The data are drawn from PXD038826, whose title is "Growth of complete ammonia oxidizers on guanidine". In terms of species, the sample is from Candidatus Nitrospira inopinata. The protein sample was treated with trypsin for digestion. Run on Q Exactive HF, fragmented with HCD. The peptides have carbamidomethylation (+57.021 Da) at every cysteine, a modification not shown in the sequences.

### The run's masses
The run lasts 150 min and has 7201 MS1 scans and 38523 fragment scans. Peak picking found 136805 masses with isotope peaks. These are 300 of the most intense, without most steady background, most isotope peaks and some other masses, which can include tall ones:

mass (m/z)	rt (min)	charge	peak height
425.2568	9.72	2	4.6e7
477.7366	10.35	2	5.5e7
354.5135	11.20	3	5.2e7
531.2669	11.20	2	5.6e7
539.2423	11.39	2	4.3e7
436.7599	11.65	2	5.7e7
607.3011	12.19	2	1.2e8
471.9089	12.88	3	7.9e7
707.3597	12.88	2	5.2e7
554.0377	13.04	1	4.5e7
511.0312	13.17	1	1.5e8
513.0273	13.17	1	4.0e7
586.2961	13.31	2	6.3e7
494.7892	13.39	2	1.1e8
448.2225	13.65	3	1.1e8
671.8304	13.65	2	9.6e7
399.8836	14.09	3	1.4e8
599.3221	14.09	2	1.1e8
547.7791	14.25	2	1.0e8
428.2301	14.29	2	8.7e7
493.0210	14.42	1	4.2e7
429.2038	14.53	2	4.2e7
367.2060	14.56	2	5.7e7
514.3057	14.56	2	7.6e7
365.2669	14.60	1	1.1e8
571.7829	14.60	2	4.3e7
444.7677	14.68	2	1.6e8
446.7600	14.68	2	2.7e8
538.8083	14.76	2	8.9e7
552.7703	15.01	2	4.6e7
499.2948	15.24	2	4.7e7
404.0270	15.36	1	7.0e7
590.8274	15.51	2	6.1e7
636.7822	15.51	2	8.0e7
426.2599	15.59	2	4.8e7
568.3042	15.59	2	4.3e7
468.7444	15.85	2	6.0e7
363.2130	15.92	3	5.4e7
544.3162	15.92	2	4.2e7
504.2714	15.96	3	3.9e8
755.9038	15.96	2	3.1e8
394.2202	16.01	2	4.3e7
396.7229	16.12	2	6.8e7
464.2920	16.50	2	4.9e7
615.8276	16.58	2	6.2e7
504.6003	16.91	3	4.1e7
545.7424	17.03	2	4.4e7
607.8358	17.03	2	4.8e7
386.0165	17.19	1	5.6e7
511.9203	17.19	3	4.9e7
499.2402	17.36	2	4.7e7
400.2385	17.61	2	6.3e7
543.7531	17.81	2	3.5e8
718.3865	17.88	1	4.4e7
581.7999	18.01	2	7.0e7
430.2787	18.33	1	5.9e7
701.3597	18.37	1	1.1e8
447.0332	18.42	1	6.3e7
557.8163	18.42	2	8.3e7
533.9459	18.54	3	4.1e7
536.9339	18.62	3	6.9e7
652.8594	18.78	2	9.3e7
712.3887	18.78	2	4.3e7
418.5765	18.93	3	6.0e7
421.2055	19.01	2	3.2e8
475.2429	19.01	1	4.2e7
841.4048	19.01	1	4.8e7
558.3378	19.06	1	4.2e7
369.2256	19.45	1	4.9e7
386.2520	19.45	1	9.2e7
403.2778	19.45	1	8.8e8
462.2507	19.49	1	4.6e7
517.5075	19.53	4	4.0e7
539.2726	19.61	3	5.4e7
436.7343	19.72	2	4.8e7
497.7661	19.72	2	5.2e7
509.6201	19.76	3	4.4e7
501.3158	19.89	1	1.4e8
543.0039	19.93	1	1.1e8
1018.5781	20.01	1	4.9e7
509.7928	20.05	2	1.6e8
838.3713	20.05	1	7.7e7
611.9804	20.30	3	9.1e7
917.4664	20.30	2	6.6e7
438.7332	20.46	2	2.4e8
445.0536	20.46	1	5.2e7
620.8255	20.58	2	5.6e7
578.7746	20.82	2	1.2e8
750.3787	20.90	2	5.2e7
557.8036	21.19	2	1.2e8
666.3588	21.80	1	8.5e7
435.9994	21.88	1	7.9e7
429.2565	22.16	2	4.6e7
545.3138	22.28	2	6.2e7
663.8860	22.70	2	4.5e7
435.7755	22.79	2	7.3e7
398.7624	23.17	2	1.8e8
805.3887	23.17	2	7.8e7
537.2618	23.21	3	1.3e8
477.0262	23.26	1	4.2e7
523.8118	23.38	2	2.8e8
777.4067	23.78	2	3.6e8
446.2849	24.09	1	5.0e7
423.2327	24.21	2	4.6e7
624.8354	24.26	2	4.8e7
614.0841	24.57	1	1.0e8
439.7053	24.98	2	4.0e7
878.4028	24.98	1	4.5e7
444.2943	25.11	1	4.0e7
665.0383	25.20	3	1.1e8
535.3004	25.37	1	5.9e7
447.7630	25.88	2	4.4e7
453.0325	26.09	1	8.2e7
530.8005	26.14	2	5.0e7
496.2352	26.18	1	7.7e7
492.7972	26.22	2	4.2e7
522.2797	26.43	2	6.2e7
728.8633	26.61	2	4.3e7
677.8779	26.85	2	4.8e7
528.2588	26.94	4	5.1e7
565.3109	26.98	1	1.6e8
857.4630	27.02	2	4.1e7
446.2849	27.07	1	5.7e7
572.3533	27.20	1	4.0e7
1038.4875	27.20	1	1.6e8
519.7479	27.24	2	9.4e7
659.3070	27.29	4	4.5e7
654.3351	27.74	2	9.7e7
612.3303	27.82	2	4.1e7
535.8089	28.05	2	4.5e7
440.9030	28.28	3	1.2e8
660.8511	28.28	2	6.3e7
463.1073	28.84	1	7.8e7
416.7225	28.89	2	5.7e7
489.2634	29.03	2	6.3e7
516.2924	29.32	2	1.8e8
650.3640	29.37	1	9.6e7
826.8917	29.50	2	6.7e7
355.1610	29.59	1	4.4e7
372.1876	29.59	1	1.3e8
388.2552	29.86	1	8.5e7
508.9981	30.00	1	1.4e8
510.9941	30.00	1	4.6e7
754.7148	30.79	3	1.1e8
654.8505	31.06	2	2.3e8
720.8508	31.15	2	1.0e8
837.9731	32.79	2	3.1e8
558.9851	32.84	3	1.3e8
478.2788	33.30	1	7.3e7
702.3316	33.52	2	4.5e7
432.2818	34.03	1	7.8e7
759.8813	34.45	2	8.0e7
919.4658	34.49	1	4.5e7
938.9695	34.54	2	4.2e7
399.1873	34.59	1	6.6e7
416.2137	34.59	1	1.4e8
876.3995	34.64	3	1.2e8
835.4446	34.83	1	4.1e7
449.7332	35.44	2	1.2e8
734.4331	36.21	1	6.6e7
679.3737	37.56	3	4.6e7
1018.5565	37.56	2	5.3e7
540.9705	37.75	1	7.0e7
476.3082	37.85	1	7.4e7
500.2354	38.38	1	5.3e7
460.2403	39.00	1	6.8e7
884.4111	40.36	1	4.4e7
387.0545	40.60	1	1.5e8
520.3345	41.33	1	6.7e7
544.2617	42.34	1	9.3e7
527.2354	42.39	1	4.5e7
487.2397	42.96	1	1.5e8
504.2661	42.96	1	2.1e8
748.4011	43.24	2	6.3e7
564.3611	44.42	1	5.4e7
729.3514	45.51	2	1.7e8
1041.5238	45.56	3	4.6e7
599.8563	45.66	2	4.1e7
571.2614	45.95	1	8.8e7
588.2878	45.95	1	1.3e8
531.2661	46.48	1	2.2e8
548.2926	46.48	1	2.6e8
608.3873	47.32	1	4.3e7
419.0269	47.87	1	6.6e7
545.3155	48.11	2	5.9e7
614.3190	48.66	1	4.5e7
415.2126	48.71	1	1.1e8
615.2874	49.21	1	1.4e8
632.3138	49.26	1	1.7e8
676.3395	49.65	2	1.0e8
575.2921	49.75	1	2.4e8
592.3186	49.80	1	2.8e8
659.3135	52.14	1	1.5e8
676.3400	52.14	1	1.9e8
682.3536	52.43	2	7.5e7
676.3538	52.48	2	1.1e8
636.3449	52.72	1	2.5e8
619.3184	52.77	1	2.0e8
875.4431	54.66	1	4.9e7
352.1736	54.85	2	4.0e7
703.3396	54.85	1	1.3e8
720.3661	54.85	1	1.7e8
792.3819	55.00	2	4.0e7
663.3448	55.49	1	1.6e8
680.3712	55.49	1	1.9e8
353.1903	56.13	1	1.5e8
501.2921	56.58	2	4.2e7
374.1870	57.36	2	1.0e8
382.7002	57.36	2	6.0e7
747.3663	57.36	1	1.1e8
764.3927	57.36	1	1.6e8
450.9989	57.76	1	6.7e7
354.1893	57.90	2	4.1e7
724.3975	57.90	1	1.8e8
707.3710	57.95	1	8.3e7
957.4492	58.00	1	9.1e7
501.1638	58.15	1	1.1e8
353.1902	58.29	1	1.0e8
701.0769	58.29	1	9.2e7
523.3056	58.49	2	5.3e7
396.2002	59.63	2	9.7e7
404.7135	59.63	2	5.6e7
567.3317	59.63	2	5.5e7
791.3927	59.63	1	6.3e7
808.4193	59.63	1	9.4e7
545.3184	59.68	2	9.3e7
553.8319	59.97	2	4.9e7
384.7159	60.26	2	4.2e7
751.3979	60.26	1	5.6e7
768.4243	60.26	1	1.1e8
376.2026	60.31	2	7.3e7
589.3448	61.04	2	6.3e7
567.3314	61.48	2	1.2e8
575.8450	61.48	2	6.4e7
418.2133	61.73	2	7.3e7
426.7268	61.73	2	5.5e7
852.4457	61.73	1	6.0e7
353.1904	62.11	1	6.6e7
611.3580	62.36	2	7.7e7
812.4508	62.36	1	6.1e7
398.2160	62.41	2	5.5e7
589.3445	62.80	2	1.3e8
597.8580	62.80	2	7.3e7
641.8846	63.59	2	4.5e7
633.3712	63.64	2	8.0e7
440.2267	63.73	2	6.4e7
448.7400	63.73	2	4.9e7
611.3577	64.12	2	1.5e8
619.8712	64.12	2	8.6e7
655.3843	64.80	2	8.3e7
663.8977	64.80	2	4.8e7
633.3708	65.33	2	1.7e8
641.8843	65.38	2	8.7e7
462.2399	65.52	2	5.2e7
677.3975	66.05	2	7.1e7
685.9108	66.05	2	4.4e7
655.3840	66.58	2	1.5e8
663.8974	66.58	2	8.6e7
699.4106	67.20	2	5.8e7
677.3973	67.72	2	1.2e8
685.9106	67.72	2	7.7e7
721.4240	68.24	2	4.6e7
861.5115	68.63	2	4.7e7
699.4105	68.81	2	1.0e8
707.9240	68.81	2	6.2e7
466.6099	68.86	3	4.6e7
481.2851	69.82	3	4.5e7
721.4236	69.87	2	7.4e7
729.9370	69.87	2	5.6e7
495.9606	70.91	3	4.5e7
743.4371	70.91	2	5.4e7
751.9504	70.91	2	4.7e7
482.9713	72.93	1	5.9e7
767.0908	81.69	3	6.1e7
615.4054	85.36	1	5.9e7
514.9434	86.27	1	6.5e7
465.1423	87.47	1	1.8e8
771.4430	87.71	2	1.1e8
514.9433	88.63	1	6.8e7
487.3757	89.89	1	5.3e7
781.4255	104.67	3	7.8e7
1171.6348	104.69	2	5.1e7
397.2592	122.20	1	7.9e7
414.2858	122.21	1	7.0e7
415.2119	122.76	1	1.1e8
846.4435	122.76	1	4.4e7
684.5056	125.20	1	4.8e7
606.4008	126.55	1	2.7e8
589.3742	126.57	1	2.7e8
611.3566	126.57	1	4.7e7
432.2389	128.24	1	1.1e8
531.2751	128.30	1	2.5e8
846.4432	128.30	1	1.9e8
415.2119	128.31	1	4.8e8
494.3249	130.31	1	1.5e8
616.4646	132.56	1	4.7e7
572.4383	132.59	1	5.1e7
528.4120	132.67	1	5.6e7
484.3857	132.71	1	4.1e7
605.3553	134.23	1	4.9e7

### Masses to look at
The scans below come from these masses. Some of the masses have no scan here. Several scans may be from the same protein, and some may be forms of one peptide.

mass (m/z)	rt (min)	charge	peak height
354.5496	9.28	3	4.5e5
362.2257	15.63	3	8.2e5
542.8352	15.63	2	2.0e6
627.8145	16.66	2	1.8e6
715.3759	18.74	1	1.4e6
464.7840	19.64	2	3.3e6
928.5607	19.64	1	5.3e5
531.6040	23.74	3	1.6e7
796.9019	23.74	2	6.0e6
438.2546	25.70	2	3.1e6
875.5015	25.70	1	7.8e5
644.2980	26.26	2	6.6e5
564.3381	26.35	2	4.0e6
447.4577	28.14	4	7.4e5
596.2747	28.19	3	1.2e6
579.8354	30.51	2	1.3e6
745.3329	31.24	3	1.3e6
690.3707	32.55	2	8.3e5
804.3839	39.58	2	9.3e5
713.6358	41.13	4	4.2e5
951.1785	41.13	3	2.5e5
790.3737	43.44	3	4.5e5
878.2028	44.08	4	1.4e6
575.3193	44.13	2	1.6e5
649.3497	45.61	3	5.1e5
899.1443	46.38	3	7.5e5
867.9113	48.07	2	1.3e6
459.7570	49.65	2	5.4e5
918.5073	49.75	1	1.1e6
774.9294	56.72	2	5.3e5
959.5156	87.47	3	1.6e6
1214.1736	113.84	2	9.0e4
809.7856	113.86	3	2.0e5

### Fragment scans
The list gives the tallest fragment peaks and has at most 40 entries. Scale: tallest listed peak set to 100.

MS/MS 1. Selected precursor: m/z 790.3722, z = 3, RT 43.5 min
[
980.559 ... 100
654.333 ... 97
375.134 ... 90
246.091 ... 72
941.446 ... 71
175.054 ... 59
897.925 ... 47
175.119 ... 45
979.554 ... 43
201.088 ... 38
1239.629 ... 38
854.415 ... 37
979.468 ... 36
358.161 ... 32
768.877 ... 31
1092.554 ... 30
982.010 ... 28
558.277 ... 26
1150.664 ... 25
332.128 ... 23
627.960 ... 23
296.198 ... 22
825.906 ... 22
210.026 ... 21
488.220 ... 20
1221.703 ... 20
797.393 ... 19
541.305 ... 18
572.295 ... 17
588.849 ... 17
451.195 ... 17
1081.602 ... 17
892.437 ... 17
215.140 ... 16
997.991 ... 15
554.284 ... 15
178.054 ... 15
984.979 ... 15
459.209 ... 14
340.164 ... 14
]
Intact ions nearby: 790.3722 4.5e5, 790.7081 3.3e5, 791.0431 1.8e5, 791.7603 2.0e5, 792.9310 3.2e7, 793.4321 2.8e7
Explained peaks:
175.054: b1+
175.119: y1+
201.088: internal-AE
246.091: b2+
375.134: b3+
459.209: internal-HPSH
488.220: b4+
654.333: y6+
768.877: y14++
797.393: y15++
825.906: y16++
854.415: y17++
892.437: y8+
897.925: y18++
941.446: y19++
979.468: y9+
997.991: y20++
1092.554: y10+
1239.629: y11+
Match: [Carbamyl]-MAELSSGGGPAEFLSTHPSHGTR, probability 0.90
Protein: Putative Peptidase M48, Ste24p (NITINOP_0107, A0A0S4KS00, Candidatus Nitrospira)

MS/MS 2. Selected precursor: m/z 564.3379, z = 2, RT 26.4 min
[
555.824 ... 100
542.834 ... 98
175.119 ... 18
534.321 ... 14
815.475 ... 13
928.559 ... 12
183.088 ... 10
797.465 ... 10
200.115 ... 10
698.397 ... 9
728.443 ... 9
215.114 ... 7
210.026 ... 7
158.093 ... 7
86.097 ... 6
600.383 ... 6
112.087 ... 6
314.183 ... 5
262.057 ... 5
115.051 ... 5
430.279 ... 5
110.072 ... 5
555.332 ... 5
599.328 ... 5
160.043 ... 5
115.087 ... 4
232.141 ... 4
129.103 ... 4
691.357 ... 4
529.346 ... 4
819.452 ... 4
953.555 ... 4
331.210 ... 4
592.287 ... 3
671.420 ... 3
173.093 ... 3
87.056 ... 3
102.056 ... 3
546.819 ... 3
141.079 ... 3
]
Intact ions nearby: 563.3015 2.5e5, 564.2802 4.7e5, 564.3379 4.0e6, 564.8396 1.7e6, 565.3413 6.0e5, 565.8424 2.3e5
Explained peaks:
86.097: L/I immonium
112.087: R-NH3 immonium
158.093: y1-NH3+
175.119: y1+
200.115: b1+
215.114: y2-NH3+
232.141: y2+
314.183: y3-NH3+
331.210: y3+
430.279: y4+
529.346: y5+
555.332: prec-H2O++
555.824: prec-NH3++
599.328: b6+
600.383: y6+
671.420: y7+
698.397: b7+
728.443: y8+
797.465: b8+
815.475: y9+
928.559: y10+
953.555: b10+
Match: [Carbamyl]-RLSGAAVVVGR, probability 0.90
Protein: Large ribosomal subunit protein bL35 (rpmI, A0A0S4KX79, Candidatus Nitrospira)

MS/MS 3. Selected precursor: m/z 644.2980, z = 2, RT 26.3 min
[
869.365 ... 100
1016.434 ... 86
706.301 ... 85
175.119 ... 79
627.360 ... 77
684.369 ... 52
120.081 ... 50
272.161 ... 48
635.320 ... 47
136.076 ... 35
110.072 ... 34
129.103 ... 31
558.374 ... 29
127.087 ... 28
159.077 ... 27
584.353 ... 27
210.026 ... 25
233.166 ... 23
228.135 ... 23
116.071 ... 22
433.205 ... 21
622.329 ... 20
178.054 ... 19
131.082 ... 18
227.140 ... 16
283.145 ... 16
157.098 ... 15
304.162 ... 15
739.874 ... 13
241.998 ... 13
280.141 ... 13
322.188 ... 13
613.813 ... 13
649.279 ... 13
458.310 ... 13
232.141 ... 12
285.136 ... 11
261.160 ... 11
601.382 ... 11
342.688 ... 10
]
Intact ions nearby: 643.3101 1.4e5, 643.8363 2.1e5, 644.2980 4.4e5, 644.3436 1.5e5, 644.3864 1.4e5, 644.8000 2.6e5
Explained peaks:
120.081: F immonium
131.082: a2+
136.076: Y immonium
159.077: b2+
175.119: y1+
233.166: internal-IF-CO
261.160: internal-IF
272.161: b3+
304.162: y2+
433.205: y3+
649.279: y5+
706.301: y6+
869.365: y7+
1016.434: y8+
Match: SAIFYGTDEER, probability 0.99
Protein: Peptide methionine sulfoxide reductase MsrA (msrA, A0A0S4KMW0, Candidatus Nitrospira)

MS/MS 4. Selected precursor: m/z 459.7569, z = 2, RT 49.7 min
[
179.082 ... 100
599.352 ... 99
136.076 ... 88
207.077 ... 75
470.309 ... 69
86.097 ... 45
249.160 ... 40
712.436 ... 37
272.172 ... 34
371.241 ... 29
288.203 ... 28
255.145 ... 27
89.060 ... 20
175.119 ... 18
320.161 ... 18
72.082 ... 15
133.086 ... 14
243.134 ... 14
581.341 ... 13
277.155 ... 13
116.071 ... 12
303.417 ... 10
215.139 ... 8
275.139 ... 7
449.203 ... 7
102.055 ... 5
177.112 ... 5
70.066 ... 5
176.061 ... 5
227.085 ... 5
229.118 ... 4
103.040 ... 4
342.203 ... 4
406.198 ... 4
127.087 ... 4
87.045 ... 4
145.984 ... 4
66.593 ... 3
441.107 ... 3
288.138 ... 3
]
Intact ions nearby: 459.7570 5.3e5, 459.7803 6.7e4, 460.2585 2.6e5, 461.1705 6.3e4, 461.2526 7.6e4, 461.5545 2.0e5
Explained peaks:
70.066: P immonium
72.082: V immonium
86.097: L/I immonium
102.055: E immonium
136.076: Y immonium
175.119: y1+
179.082: a1+
207.077: b1+
215.139: internal-LE-CO
229.118: internal-EV
243.134: internal-LE
255.145: y2-NH3+
272.172: y2+
320.161: b2+
342.203: internal-LEV
371.241: y3+
449.203: b3+
470.309: y4+
581.341: y5-H2O+
599.352: y5+
712.436: y6+
Match: [Carbamyl]-YLEVVPR, probability 0.90
Protein: CBS domain-containing protein (NITINOP_0591, A0A0S4KQX0, Candidatus Nitrospira)

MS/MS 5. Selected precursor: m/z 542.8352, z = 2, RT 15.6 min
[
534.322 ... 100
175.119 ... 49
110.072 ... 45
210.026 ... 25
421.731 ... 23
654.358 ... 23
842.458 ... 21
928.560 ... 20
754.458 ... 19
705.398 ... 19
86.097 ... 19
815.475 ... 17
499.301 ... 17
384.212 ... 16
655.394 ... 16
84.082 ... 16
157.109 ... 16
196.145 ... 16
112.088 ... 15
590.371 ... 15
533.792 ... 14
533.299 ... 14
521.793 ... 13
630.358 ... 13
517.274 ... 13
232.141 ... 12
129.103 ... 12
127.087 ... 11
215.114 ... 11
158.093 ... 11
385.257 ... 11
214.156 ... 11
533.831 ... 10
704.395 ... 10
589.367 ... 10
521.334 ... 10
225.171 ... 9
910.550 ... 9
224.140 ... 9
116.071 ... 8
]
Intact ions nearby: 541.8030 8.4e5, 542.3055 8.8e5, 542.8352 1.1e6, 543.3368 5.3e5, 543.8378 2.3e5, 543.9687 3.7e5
Compared with scan 2, this peptide measures about 43.01 Da lighter. Recurring here: that scan's y1+, y2+, y9+ and y10+. Shifted by that mass: scan 2's b7+ to 655.394, b8+ to 754.458, b10+ to 910.550.
Explained peaks:
86.097: L/I immonium
112.088: R-NH3 immonium
157.109: y1-H2O+
158.093: y1-NH3+
175.119: y1+
215.114: y2-NH3+
232.141: y2+
533.831: prec-H2O++
534.322: prec-NH3++
655.394: b7+
754.458: b8+
815.475: y9+
910.550: b10+
928.560: y10+
Match: RLSGAAVVVGR, probability 0.99
Protein: Large ribosomal subunit protein bL35 (rpmI, A0A0S4KX79, Candidatus Nitrospira)

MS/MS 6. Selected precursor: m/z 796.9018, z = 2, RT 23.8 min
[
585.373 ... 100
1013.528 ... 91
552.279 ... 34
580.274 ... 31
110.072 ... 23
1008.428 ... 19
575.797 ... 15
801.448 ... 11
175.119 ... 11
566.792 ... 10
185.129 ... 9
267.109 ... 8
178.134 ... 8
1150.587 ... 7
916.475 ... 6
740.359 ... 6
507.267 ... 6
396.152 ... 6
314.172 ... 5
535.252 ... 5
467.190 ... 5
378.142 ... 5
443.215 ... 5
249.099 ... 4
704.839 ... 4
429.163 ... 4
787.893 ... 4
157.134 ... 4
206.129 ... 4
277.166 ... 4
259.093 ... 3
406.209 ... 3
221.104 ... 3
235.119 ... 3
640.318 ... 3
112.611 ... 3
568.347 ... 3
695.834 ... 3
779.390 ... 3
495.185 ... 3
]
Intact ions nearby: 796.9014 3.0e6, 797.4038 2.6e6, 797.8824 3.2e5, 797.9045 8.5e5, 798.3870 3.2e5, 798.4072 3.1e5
Explained peaks:
110.072: H immonium
157.134: a2+
175.119: y1+
185.129: b2+
235.119: internal-HP
249.099: internal-EH-H2O
259.093: internal-EE
267.109: internal-EH
314.172: b3+
378.142: internal-EEH-H2O
396.152: internal-EEH
429.163: internal-PDTD
443.215: b4+
467.190: internal-AEEH
507.267: y9++
552.279: a5+
566.792: y10-H2O++
568.347: y5-NH3+
575.797: y10++
580.274: b5+
585.373: y5+
640.318: y11++
695.834: y12-H2O++
704.839: y12++
740.359: y13++
787.893: prec-H2O++
801.448: y7+
916.475: y8+
1008.428: b9+
1013.528: y9+
1150.587: y10+
Match: LAEEHPDTDPLTVR, probability 0.99
Protein: Fe-S assembly protein IscX (yfhJ, A0A0S4KM43, Candidatus Nitrospira)

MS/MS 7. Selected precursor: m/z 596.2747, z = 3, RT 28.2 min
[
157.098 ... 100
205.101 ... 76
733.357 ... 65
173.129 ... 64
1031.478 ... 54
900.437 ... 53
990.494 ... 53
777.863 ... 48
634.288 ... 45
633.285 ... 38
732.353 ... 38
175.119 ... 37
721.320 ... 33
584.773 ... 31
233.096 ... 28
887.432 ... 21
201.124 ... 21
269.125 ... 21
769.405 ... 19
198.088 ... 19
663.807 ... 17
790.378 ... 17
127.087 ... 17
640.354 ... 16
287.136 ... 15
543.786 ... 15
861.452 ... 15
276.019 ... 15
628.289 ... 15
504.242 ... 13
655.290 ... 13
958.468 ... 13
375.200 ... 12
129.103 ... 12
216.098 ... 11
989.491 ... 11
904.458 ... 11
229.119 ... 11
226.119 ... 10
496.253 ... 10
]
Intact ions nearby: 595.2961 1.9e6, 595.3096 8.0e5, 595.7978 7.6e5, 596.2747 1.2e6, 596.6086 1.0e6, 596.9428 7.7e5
Explained peaks:
175.119: y1+
205.101: a2+
233.096: b2+
584.773: y9++
628.289: y10++
640.354: y5+
655.290: y11-NH3++
663.807: y11++
721.320: y12++
777.863: y13++
900.437: y7+
1031.478: y8+
Match: TMLDASHMMETNHIR, probability 0.99
Protein: CBS domain-containing protein (NITINOP_0591, A0A0S4KQX0, Candidatus Nitrospira)

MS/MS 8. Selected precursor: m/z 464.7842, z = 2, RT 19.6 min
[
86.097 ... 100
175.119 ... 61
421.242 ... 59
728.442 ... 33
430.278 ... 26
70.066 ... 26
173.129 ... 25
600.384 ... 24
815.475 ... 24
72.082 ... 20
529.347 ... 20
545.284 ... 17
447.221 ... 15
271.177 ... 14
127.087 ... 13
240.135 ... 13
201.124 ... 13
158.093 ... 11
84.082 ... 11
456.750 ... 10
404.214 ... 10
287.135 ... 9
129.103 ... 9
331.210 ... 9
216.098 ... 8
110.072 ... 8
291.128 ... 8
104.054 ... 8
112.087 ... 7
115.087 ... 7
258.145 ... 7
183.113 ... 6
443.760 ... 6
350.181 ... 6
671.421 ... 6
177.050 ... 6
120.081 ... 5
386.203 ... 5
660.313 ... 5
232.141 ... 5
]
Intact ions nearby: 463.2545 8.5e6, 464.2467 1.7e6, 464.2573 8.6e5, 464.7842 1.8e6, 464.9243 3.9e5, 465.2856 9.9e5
Relative to scan 5, the neutral mass is about 156.10 Da lighter. Recurring here: scan 5's y1+, y2+ and y9+.
Explained peaks:
72.082: V immonium
86.097: L/I immonium
112.087: R-NH3 immonium
158.093: y1-NH3+
173.129: a2+
175.119: y1+
183.113: b2-H2O+
201.124: b2+
216.098: internal-SGA
232.141: y2+
240.135: b3-H2O+
258.145: b3+
287.135: internal-SGAA
331.210: y3+
430.278: y4+
529.347: y5+
600.384: y6+
671.421: y7+
728.442: y8+
815.475: y9+
Match: LSGAAVVVGR, probability 0.99
Protein: Large ribosomal subunit protein bL35 (rpmI, A0A0S4KX79, Candidatus Nitrospira)

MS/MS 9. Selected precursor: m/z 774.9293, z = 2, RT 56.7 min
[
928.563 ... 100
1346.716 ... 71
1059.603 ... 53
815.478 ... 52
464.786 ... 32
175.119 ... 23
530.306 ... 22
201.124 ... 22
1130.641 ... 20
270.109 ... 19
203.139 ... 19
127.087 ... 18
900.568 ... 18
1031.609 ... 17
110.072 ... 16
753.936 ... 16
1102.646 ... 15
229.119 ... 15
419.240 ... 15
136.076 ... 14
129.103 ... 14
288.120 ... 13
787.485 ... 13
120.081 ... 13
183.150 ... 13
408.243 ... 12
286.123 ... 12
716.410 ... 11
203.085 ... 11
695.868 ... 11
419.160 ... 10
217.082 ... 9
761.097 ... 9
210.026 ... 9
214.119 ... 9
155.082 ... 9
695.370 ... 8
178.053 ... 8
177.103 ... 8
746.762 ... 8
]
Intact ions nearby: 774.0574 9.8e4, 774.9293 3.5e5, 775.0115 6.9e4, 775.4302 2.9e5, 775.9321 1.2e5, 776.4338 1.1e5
Explained peaks:
136.076: Y immonium
201.124: internal-LS
203.085: internal-MA
203.139: y2+
217.082: internal-TD
229.119: internal-DL
270.109: internal-ATD-H2O
288.120: internal-ATD
408.243: b7++
419.160: internal-MATD
419.240: b3+
464.786: b8++
530.306: b9++
716.410: b6+
787.485: a7+
815.478: b7+
900.568: a8+
928.563: b8+
1031.609: a9+
1059.603: b9+
1102.646: a10+
1130.641: b10+
1346.716: b12+
Match: VYRPLSVLMATDLA, probability 0.99
Protein: CBS domain-containing protein (NITINOP_0591, A0A0S4KQX0, Candidatus Nitrospira)

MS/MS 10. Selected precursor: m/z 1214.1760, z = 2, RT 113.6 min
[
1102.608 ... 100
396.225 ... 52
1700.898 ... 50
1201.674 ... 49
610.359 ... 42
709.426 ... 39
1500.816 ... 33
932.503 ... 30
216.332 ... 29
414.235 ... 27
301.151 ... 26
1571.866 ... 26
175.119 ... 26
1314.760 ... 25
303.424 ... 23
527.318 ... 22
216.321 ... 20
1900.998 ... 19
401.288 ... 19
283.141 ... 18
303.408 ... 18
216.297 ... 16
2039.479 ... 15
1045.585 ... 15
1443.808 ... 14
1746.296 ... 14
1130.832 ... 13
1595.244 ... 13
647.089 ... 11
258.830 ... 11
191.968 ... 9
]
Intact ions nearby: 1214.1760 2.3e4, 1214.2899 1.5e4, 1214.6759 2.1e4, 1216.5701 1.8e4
Explained peaks:
175.119: y1+
283.141: b3-H2O+
301.151: b3+
396.225: b4-H2O+
401.288: y3+
414.235: b4+
527.318: b5+
610.359: b6-H2O+
709.426: b7-H2O+
932.503: y8+
1045.585: y9+
1102.608: y10+
1201.674: y11+
1314.760: y12+
1443.808: y13+
1500.816: y14+
1571.866: y15+
1700.898: y16+
1900.998: y18+
Match: [Carbamyl]-IGSLLTVEAGELVGIVTESDLIR, probability 0.90
Protein: CBS domain-containing protein (NITINOP_0591, A0A0S4KQX0, Candidatus Nitrospira)

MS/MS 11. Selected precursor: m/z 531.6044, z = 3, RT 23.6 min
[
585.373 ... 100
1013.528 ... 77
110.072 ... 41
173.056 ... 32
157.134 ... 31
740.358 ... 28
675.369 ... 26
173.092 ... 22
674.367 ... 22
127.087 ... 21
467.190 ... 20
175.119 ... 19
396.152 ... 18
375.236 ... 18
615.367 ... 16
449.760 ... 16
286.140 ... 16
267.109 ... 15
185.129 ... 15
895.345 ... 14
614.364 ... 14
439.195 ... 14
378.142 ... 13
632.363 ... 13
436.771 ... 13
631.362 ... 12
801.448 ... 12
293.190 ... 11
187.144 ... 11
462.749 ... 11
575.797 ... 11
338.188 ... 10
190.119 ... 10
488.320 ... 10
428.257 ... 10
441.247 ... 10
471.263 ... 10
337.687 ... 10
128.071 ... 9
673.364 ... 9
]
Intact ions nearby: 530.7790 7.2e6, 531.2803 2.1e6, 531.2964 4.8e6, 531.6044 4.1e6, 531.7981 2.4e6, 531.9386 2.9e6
Same neutral mass as scan 6, in a different charge state and at about the same time. The peaks in common include that scan's b2+, y1+, y5+, y7+, y9+, y10++ and y13++.
Explained peaks:
110.072: H immonium
157.134: a2+
175.119: y1+
185.129: b2+
267.109: internal-EH
293.190: y5++
375.236: y3+
378.142: internal-EEH-H2O
396.152: internal-EEH
467.190: internal-AEEH
488.320: y4+
575.797: y10++
585.373: y5+
740.358: y13++
801.448: y7+
1013.528: y9+
Match: LAEEHPDTDPLTVR, probability 0.99
Protein: Fe-S assembly protein IscX (yfhJ, A0A0S4KM43, Candidatus Nitrospira)

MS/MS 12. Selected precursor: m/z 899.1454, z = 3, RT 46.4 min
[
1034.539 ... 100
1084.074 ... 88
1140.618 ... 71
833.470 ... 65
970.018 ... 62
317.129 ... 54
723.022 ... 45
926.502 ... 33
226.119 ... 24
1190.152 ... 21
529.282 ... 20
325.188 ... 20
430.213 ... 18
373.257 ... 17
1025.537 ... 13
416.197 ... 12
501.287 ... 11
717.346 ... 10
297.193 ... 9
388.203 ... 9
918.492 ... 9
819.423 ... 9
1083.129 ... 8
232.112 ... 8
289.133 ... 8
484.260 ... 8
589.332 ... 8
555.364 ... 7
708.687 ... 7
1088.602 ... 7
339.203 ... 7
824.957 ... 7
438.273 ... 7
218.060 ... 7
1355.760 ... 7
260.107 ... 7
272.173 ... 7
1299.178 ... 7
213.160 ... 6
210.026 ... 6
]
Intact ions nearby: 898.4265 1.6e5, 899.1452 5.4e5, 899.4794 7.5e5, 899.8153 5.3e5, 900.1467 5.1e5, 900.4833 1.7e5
Explained peaks:
213.160: internal-VL
218.060: internal-GC
232.112: internal-CV-CO
260.107: internal-CV
289.133: a3+
317.129: b3+
325.188: internal-GPIG
373.257: y3+
388.203: a4+
416.197: b4+
430.213: internal-GCVL
501.287: a5+
529.282: b5+
589.332: y5+
819.423: y7+
824.957: y16-NH3++
833.470: y16++
918.492: y8+
926.502: y18++
970.018: y19++
1025.537: y20-H2O++
1034.539: y20++
1084.074: y21++
1088.602: y10+
1140.618: y22++
1190.152: y23++
1355.760: y13+
Match: VGCVLVESGEPGRGPIGIVTETDVVR, probability 0.99
Protein: CBS domain-containing protein (NITINOP_0591, A0A0S4KQX0, Candidatus Nitrospira)

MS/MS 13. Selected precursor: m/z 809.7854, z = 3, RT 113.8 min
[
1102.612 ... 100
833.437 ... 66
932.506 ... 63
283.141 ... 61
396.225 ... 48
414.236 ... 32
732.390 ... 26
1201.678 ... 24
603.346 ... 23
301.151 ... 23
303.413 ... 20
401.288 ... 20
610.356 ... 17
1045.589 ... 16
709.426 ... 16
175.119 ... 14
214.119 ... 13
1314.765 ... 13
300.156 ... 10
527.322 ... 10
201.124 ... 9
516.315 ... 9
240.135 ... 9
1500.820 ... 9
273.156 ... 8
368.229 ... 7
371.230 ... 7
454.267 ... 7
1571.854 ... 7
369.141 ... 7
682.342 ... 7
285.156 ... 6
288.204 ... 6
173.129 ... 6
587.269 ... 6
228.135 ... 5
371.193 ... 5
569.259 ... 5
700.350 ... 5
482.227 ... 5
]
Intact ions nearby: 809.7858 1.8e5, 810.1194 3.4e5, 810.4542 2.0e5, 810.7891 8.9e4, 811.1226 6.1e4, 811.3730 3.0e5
Same neutral mass as scan 10, in a different charge state and at about the same time. The peaks in common include that scan's y3+, y8+, y9+, y10+, y11+, y12+, y14+ and y15+.
Explained peaks:
173.129: internal-SL-CO
175.119: y1+
201.124: internal-SL
214.119: b2+
273.156: a3+
283.141: b3-H2O+
288.204: y2+
300.156: internal-VEA
301.151: b3+
371.193: internal-AGEL
371.230: internal-GSLL
396.225: b4-H2O+
401.288: y3+
414.236: b4+
516.315: y4+
527.322: b5+
603.346: y5+
610.356: b6-H2O+
709.426: b7-H2O+
732.390: y6+
833.437: y7+
932.506: y8+
1045.589: y9+
1102.612: y10+
1201.678: y11+
1314.765: y12+
1500.820: y14+
1571.854: y15+
Match: [Carbamyl]-IGSLLTVEAGELVGIVTESDLIR, probability 0.85
Protein: CBS domain-containing protein (NITINOP_0591, A0A0S4KQX0, Candidatus Nitrospira)

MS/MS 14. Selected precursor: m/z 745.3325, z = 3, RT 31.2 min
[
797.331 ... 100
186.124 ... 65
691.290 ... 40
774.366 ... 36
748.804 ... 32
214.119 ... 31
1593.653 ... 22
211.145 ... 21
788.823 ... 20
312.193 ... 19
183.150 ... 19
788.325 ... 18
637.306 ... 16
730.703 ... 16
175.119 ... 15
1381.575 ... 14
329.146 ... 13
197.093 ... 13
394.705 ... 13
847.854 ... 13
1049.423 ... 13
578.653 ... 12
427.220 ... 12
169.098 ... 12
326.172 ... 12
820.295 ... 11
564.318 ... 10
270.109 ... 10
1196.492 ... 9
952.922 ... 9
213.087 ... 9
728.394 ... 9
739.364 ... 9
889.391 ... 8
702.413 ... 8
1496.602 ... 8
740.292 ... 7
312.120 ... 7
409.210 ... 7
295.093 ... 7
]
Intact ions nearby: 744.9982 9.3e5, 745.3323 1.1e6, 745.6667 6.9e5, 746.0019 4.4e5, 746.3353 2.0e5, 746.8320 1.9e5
Explained peaks:
175.119: y1+
183.150: internal-PL-CO
186.124: a2+
197.093: b2-NH3+
211.145: internal-PL
213.087: internal-DP
214.119: b2+
270.109: internal-PN[Deamidated]G
312.120: b3-NH3+
312.193: internal-PLT
326.172: internal-DPL
329.146: b3+
427.220: internal-DPLT
637.306: y5+
691.290: y11++
740.292: y12-NH3++
748.804: y12++
774.366: y6+
788.325: y13-H2O++
788.823: y13-NH3++
797.331: y13++
847.854: y14++
889.391: y7+
952.922: y16++
1049.423: y8+
1196.492: y9+
1381.575: y11+
1496.602: y12+
1593.653: y13+
Match: NVDPLTPN[Deamidated]GQFCDHGNQYR via the M+1 peak, probability 0.90
Protein: Peptide methionine sulfoxide reductase MsrA (msrA, A0A0S4KMW0, Candidatus Nitrospira)

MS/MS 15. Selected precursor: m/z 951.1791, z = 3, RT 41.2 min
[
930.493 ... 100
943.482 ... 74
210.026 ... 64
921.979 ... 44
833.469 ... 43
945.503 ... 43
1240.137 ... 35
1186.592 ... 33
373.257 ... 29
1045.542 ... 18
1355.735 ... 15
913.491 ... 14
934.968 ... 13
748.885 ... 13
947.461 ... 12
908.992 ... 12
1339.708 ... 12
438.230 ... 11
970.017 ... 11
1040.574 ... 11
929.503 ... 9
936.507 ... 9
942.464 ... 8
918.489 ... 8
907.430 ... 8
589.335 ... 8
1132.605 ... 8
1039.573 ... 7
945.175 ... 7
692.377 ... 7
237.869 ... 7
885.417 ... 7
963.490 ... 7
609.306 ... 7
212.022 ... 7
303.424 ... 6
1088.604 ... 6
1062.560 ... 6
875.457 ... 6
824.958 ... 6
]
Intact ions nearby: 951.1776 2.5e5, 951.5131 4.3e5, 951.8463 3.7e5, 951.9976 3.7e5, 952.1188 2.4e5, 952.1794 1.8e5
Compared with scan 12, this peptide measures about 156.10 Da heavier. The peaks in common include scan 12's y3+, y5+, y8+, y10+, y16++ and y19++.
Explained peaks:
373.257: y3+
589.335: y5+
748.885: b14++
824.958: y16-NH3++
833.469: y16++
913.491: b8+
918.489: y8+
945.175: prec-H2O+++
945.503: prec-NH3+++
970.017: y19++
1088.604: y10+
1186.592: b11+
1240.137: b24++
1339.708: y26-NH3++
Match: RVGCVLVESGEPGRGPIGIVTETDVVR, probability 0.90
Protein: CBS domain-containing protein (NITINOP_0591, A0A0S4KQX0, Candidatus Nitrospira)

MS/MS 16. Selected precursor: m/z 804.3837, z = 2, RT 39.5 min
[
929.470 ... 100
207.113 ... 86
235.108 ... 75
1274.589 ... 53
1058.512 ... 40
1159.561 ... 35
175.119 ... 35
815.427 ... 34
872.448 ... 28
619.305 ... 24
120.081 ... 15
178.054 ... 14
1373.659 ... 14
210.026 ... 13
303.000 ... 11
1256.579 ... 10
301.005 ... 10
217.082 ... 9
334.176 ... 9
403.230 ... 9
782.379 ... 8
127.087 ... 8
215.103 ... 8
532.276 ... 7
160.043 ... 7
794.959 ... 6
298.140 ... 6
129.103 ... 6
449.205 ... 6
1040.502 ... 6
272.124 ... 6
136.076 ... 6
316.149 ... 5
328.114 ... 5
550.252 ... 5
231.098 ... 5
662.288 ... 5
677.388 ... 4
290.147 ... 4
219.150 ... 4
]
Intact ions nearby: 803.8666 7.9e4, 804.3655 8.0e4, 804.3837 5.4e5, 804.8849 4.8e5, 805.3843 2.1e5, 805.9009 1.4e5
Explained peaks:
120.081: F immonium
175.119: y1+
207.113: a2+
215.103: internal-VD
217.082: internal-DT
231.098: internal-TE
235.108: b2+
290.147: y2+
298.140: internal-VDT-H2O
316.149: internal-VDT
334.176: b3+
403.230: y3+
449.205: b4+
532.276: y4+
550.252: b5+
619.305: y5+
815.427: y7+
872.448: y8+
929.470: y9+
1040.502: y10-H2O+
1058.512: y10+
1159.561: y11+
1256.579: y12-H2O+
1274.589: y12+
1373.659: y13+
Match: SFVDTEGGPVSELDR, probability 0.99
Protein: CBS domain-containing protein (NITINOP_0591, A0A0S4KQX0, Candidatus Nitrospira)

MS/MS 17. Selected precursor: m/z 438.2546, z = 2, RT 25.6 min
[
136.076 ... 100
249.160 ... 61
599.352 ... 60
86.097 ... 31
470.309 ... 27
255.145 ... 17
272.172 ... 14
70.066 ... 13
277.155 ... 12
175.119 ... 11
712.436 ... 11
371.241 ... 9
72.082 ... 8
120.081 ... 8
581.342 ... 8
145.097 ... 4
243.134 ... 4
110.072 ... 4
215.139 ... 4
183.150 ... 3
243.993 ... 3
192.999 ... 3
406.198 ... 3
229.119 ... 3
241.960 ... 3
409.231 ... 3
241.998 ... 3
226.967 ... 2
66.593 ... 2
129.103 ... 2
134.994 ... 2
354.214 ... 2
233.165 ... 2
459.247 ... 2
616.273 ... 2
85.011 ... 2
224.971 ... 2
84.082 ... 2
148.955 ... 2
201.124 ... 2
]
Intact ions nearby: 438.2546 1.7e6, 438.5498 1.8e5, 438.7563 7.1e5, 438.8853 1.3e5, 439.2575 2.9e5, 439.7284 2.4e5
Relative to scan 4, the neutral mass is about 43.00 Da lighter. The peaks in common include scan 4's y1+, y2+, y3+, y4+, y5+ and y6+. Shifted by that mass: scan 4's b2+ to 277.155, b3+ to 406.198.
Explained peaks:
70.066: P immonium
72.082: V immonium
86.097: L/I immonium
136.076: Y immonium
175.119: y1+
201.124: internal-EV-CO
215.139: internal-LE-CO
229.119: internal-EV
243.134: internal-LE
249.160: a2+
255.145: y2-NH3+
272.172: y2+
277.155: b2+
354.214: y3-NH3+
371.241: y3+
406.198: b3+
470.309: y4+
581.342: y5-H2O+
599.352: y5+
712.436: y6+
Match: YLEVVPR, probability 0.99
Protein: CBS domain-containing protein (NITINOP_0591, A0A0S4KQX0, Candidatus Nitrospira)

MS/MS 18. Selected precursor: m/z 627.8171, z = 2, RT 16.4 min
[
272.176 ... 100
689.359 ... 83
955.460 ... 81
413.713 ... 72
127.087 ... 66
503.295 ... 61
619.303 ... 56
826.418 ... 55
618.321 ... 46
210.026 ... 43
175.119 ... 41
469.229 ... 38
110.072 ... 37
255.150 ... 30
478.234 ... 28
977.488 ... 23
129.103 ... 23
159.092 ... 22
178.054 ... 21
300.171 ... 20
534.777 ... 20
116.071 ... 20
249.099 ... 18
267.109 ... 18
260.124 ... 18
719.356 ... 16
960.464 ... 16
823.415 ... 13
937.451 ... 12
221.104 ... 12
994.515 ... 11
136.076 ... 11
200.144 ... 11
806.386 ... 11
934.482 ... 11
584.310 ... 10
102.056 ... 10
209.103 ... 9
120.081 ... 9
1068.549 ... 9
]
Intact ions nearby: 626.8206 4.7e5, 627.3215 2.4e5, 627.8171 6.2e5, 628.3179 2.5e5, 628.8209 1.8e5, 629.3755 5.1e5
Explained peaks:
102.056: E immonium
110.072: H immonium
159.092: W immonium
175.119: y1+
209.103: internal-HA
249.099: internal-EH-H2O
267.109: internal-EH
272.176: a2+
300.171: b2+
413.713: y8++
469.229: y9-H2O++
478.234: y9++
503.295: y5+
534.777: y10++
618.321: y6+
619.303: prec-NH3++
689.359: y7+
826.418: y8+
937.451: y9-H2O+
955.460: y9+
1068.549: y10+
Match: WIEHADGTAVR, probability 0.99
Protein: DUF2490 domain-containing protein (NITINOP_0843, A0A0S4KRM0, Candidatus Nitrospira)

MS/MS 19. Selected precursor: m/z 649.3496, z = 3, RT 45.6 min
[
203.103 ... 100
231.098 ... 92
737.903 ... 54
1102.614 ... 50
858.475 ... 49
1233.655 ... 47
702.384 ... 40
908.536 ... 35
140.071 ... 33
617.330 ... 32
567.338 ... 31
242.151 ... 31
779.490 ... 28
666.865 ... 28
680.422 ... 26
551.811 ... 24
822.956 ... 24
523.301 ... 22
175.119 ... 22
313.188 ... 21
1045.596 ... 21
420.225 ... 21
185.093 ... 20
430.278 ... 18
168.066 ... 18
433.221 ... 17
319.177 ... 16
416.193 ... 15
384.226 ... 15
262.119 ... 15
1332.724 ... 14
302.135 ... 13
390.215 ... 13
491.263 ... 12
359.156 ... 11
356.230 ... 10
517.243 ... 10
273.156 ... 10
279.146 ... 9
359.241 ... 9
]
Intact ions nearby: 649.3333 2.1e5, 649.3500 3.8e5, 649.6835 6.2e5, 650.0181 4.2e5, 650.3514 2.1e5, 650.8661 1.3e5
Explained peaks:
175.119: y1+
203.103: a2+
231.098: b2+
242.151: internal-AGL
302.135: b3+
313.188: internal-AGLA
359.156: b4+
359.241: y3+
430.278: y4+
523.301: y9++
551.811: y10++
567.338: y5+
617.330: y11++
666.865: y12++
680.422: y6+
702.384: y13++
737.903: y14++
779.490: y7+
822.956: y16++
858.475: y17++
908.536: y8+
1045.596: y9+
1102.614: y10+
1233.655: y11+
1332.724: y12+
Match: TEAGLAAVMGHEVIHALAR, probability 0.99
Protein: Putative Peptidase M48, Ste24p (NITINOP_0107, A0A0S4KS00, Candidatus Nitrospira)

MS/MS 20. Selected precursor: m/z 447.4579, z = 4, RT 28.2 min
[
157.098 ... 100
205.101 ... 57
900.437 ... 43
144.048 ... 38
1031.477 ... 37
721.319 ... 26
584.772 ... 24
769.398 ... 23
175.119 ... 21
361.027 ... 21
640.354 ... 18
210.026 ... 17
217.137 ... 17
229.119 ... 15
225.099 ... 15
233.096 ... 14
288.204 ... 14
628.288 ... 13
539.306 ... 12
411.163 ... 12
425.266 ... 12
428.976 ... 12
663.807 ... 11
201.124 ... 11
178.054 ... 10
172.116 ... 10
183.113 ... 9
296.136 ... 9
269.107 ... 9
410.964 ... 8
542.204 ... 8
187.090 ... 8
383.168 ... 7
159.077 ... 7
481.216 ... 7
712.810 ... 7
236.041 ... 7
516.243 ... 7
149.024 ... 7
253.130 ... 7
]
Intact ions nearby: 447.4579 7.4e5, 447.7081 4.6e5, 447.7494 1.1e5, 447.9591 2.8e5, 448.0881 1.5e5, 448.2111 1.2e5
The same neutral mass as scan 7, in a different charge state and at about the same time. Shared peaks include scan 7's y1+, y5+, y7+, y8+, y9++, y10++, y11++ and y12++.
Explained peaks:
159.077: internal-AS
175.119: y1+
201.124: internal-LD-CO
205.101: a2+
225.099: internal-SH
229.119: internal-LD
233.096: b2+
269.107: internal-HM
288.204: y2+
296.136: internal-ASH
411.163: internal-DASH
425.266: y3+
481.216: y12+++
516.243: y8++
539.306: y4+
584.772: y9++
628.288: y10++
640.354: y5+
663.807: y11++
712.810: y12-NH3++
721.319: y12++
769.398: y6+
900.437: y7+
1031.477: y8+
Match: TMLDASHMMETNHIR, probability 0.99
Protein: CBS domain-containing protein (NITINOP_0591, A0A0S4KQX0, Candidatus Nitrospira)

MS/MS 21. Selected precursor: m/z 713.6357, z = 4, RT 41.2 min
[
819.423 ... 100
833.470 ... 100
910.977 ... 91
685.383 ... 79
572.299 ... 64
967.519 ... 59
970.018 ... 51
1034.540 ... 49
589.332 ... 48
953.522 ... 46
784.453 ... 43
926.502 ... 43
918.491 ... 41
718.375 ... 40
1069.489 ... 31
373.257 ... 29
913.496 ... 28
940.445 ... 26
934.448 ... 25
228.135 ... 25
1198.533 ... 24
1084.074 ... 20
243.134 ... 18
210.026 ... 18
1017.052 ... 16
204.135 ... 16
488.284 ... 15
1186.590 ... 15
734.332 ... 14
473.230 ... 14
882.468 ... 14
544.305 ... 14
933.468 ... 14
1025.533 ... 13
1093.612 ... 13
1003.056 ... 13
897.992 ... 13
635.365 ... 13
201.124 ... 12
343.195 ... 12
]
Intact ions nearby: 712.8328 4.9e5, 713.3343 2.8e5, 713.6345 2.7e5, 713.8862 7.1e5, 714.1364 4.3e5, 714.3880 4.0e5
Same neutral mass as scan 15, in a different charge state and at about the same time. Shared peaks include scan 15's b8+, b11+, y3+, y5+, y8+, y16++ and y19++.
Explained peaks:
201.124: internal-VT
343.195: b6++
373.257: y3+
473.230: b4+
488.284: y4+
544.305: a5+
572.299: b5+
589.332: y5+
685.383: b6+
718.375: y6+
784.453: b7+
819.423: y7+
833.470: y16++
882.468: b17++
897.992: y17++
910.977: b18++
913.496: b8+
918.491: y8+
926.502: y18++
967.519: b19++
970.018: y19++
1017.052: b20++
1025.533: y20-H2O++
1034.540: y20++
1084.074: y21++
1186.590: b11+
Match: RVGCVLVESGEPGRGPIGIVTETDVVR, probability 0.99
Protein: CBS domain-containing protein (NITINOP_0591, A0A0S4KQX0, Candidatus Nitrospira)

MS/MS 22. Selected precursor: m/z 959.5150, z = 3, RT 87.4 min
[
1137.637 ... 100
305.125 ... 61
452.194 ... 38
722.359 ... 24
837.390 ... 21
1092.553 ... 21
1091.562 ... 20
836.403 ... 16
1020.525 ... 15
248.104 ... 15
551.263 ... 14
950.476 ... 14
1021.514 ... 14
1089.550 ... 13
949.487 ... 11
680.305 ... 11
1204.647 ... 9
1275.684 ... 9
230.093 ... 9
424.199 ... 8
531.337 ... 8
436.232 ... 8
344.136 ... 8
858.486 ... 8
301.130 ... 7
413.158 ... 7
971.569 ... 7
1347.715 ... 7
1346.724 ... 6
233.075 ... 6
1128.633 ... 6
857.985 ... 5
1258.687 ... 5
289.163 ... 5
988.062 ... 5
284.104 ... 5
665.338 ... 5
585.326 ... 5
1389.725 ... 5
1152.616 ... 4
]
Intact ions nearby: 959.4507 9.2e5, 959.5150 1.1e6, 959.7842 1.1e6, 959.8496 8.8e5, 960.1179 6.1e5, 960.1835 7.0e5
Explained peaks: none made
Match: not identified

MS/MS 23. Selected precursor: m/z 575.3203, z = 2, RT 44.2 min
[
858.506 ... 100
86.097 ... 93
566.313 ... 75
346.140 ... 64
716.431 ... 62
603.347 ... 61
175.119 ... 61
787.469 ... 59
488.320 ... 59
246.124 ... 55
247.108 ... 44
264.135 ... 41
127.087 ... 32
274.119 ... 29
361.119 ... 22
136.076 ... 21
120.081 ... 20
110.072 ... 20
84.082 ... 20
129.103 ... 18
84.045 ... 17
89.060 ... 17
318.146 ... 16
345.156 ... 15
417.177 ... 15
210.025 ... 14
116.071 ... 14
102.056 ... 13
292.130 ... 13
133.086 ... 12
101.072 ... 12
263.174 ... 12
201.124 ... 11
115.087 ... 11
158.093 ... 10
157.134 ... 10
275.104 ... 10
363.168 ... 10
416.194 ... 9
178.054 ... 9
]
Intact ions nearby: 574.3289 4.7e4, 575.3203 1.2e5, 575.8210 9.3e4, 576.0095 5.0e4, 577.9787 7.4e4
Explained peaks:
84.045: Q-NH3 immonium
86.097: L/I immonium
101.072: a1+
136.076: Y immonium
158.093: y1-NH3+
175.119: y1+
201.124: internal-SL
264.135: a2+
274.119: b2-H2O+
275.104: b2-NH3+
292.130: b2+
345.156: b3-H2O+
346.140: b3-NH3+
363.168: b3+
416.194: b4-H2O+
417.177: b4-NH3+
488.320: y4+
566.313: prec-H2O++
603.347: y5+
716.431: y6+
787.469: y7+
858.506: y8+
Match: QYAALDSLLR, probability 0.99
Protein: Flagellar hook-associated protein 2 (NITINOP_2270, A0A0S4KVN8, Candidatus Nitrospira)

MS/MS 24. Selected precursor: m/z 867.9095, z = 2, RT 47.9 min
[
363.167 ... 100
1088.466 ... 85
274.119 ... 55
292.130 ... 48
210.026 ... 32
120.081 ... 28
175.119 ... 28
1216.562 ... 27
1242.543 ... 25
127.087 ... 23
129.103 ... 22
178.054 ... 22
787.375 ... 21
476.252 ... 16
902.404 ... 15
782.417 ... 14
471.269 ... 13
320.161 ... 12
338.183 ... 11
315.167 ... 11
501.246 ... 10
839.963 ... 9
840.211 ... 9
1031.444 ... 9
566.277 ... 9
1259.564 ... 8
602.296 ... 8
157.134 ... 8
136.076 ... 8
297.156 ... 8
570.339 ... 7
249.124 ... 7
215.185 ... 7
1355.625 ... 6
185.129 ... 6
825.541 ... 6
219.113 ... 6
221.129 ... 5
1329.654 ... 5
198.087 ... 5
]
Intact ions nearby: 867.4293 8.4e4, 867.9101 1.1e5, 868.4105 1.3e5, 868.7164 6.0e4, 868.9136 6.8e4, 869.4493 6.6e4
Explained peaks: none made
Match: not identified

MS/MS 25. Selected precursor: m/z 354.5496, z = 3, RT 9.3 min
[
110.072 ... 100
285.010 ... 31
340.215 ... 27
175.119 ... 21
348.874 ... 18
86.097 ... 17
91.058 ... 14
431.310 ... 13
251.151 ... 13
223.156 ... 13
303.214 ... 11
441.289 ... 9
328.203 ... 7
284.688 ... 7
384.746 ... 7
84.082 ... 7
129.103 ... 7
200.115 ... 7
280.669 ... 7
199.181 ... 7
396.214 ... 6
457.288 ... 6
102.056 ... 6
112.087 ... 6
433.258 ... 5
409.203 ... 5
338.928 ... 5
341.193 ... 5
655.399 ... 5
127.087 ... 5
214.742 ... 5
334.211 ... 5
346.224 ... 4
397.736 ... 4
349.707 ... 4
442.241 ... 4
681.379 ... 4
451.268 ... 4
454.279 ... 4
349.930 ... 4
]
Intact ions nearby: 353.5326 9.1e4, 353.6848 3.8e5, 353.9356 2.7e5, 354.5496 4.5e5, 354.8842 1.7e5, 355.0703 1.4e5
Explained peaks: none made
Match: unknown

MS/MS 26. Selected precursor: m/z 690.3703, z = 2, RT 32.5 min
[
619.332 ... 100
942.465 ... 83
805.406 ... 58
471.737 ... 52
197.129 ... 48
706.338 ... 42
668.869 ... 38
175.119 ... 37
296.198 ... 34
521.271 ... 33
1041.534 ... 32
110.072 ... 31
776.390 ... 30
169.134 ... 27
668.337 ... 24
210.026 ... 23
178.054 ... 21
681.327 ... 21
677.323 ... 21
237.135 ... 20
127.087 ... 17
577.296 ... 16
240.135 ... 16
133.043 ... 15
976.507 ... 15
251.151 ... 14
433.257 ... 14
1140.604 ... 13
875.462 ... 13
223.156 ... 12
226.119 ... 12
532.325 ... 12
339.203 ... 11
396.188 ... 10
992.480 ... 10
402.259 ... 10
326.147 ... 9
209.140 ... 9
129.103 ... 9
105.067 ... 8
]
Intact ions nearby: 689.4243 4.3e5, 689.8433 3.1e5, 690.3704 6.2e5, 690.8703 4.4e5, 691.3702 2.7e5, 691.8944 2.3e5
Explained peaks: none made
Match: unidentified

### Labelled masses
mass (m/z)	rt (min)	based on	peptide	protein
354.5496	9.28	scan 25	unlabelled	-
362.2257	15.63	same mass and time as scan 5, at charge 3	RLSGAAVVVGR	rpmI
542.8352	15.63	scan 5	RLSGAAVVVGR	rpmI
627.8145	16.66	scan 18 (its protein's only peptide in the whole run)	WIEHADGTAVR	DUF2490 domain-containing protein (A0A0S4KRM0) (rests on one peptide)
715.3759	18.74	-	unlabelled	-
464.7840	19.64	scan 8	LSGAAVVVGR	rpmI
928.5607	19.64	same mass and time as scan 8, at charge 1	LSGAAVVVGR	rpmI
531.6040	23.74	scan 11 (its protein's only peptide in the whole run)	LAEEHPDTDPLTVR	yfhJ (rests on one peptide)
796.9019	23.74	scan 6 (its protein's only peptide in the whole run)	LAEEHPDTDPLTVR	yfhJ (rests on one peptide)
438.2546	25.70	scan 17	YLEVVPR	CBS domain-containing protein (A0A0S4KQX0)
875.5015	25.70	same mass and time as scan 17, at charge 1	YLEVVPR	CBS domain-containing protein (A0A0S4KQX0)
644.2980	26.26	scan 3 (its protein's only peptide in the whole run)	SAIFYGTDEER	msrA (rests on one peptide)
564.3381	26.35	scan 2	[Carbamyl]-RLSGAAVVVGR	rpmI
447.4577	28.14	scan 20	TMLDASHMMETNHIR	CBS domain-containing protein (A0A0S4KQX0)
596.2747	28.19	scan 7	TMLDASHMMETNHIR	CBS domain-containing protein (A0A0S4KQX0)
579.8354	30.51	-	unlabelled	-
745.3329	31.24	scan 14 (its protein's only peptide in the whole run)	NVDPLTPN[Deamidated]GQFCDHGNQYR via the M+1 peak	msrA (rests on one peptide)
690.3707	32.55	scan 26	unlabelled	-
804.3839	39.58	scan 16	SFVDTEGGPVSELDR	CBS domain-containing protein (A0A0S4KQX0)
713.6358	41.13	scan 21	RVGCVLVESGEPGRGPIGIVTETDVVR	CBS domain-containing protein (A0A0S4KQX0)
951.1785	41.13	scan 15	RVGCVLVESGEPGRGPIGIVTETDVVR	CBS domain-containing protein (A0A0S4KQX0)
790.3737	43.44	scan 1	[Carbamyl]-MAELSSGGGPAEFLSTHPSHGTR	Putative Peptidase M48, Ste24p (A0A0S4KS00)
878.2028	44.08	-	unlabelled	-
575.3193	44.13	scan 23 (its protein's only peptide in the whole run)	QYAALDSLLR	Flagellar hook-associated protein 2 (A0A0S4KVN8) (rests on one peptide)
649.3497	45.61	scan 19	TEAGLAAVMGHEVIHALAR	Putative Peptidase M48, Ste24p (A0A0S4KS00)
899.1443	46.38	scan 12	VGCVLVESGEPGRGPIGIVTETDVVR	CBS domain-containing protein (A0A0S4KQX0)
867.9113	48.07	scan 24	unlabelled	-
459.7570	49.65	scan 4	[Carbamyl]-YLEVVPR	CBS domain-containing protein (A0A0S4KQX0)
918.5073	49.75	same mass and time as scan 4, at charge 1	[Carbamyl]-YLEVVPR	CBS domain-containing protein (A0A0S4KQX0)
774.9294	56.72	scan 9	VYRPLSVLMATDLA	CBS domain-containing protein (A0A0S4KQX0)
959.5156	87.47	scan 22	unlabelled	-
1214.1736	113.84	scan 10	[Carbamyl]-IGSLLTVEAGELVGIVTESDLIR	CBS domain-containing protein (A0A0S4KQX0)
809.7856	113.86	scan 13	[Carbamyl]-IGSLLTVEAGELVGIVTESDLIR	CBS domain-containing protein (A0A0S4KQX0)

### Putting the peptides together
- Scans 1 and 19: 2 peptides of Putative Peptidase M48, Ste24p (NITINOP_0107, A0A0S4KS00, Candidatus Nitrospira). These scans cover residues 156-174 and 259-281 of its 313 residues.
- Scans 2, 5 and 8: 2 peptides of Large ribosomal subunit protein bL35 (rpmI, A0A0S4KX79, Candidatus Nitrospira). These scans cover residues 42-52 of its 63 residues.
- Scans 3 and 14: 2 peptides of Peptide methionine sulfoxide reductase MsrA (msrA, A0A0S4KMW0, Candidatus Nitrospira). These scans cover residues 109-138 of its 206 residues.
- Scans 4, 7, 9, 10, 12, 13, 15, 16, 17, 20 and 21: 7 peptides of CBS domain-containing protein (NITINOP_0591, A0A0S4KQX0, Candidatus Nitrospira). These scans cover residues 45-51, 66-92, 122-136, 158-186 and 206-228 of its 311 residues.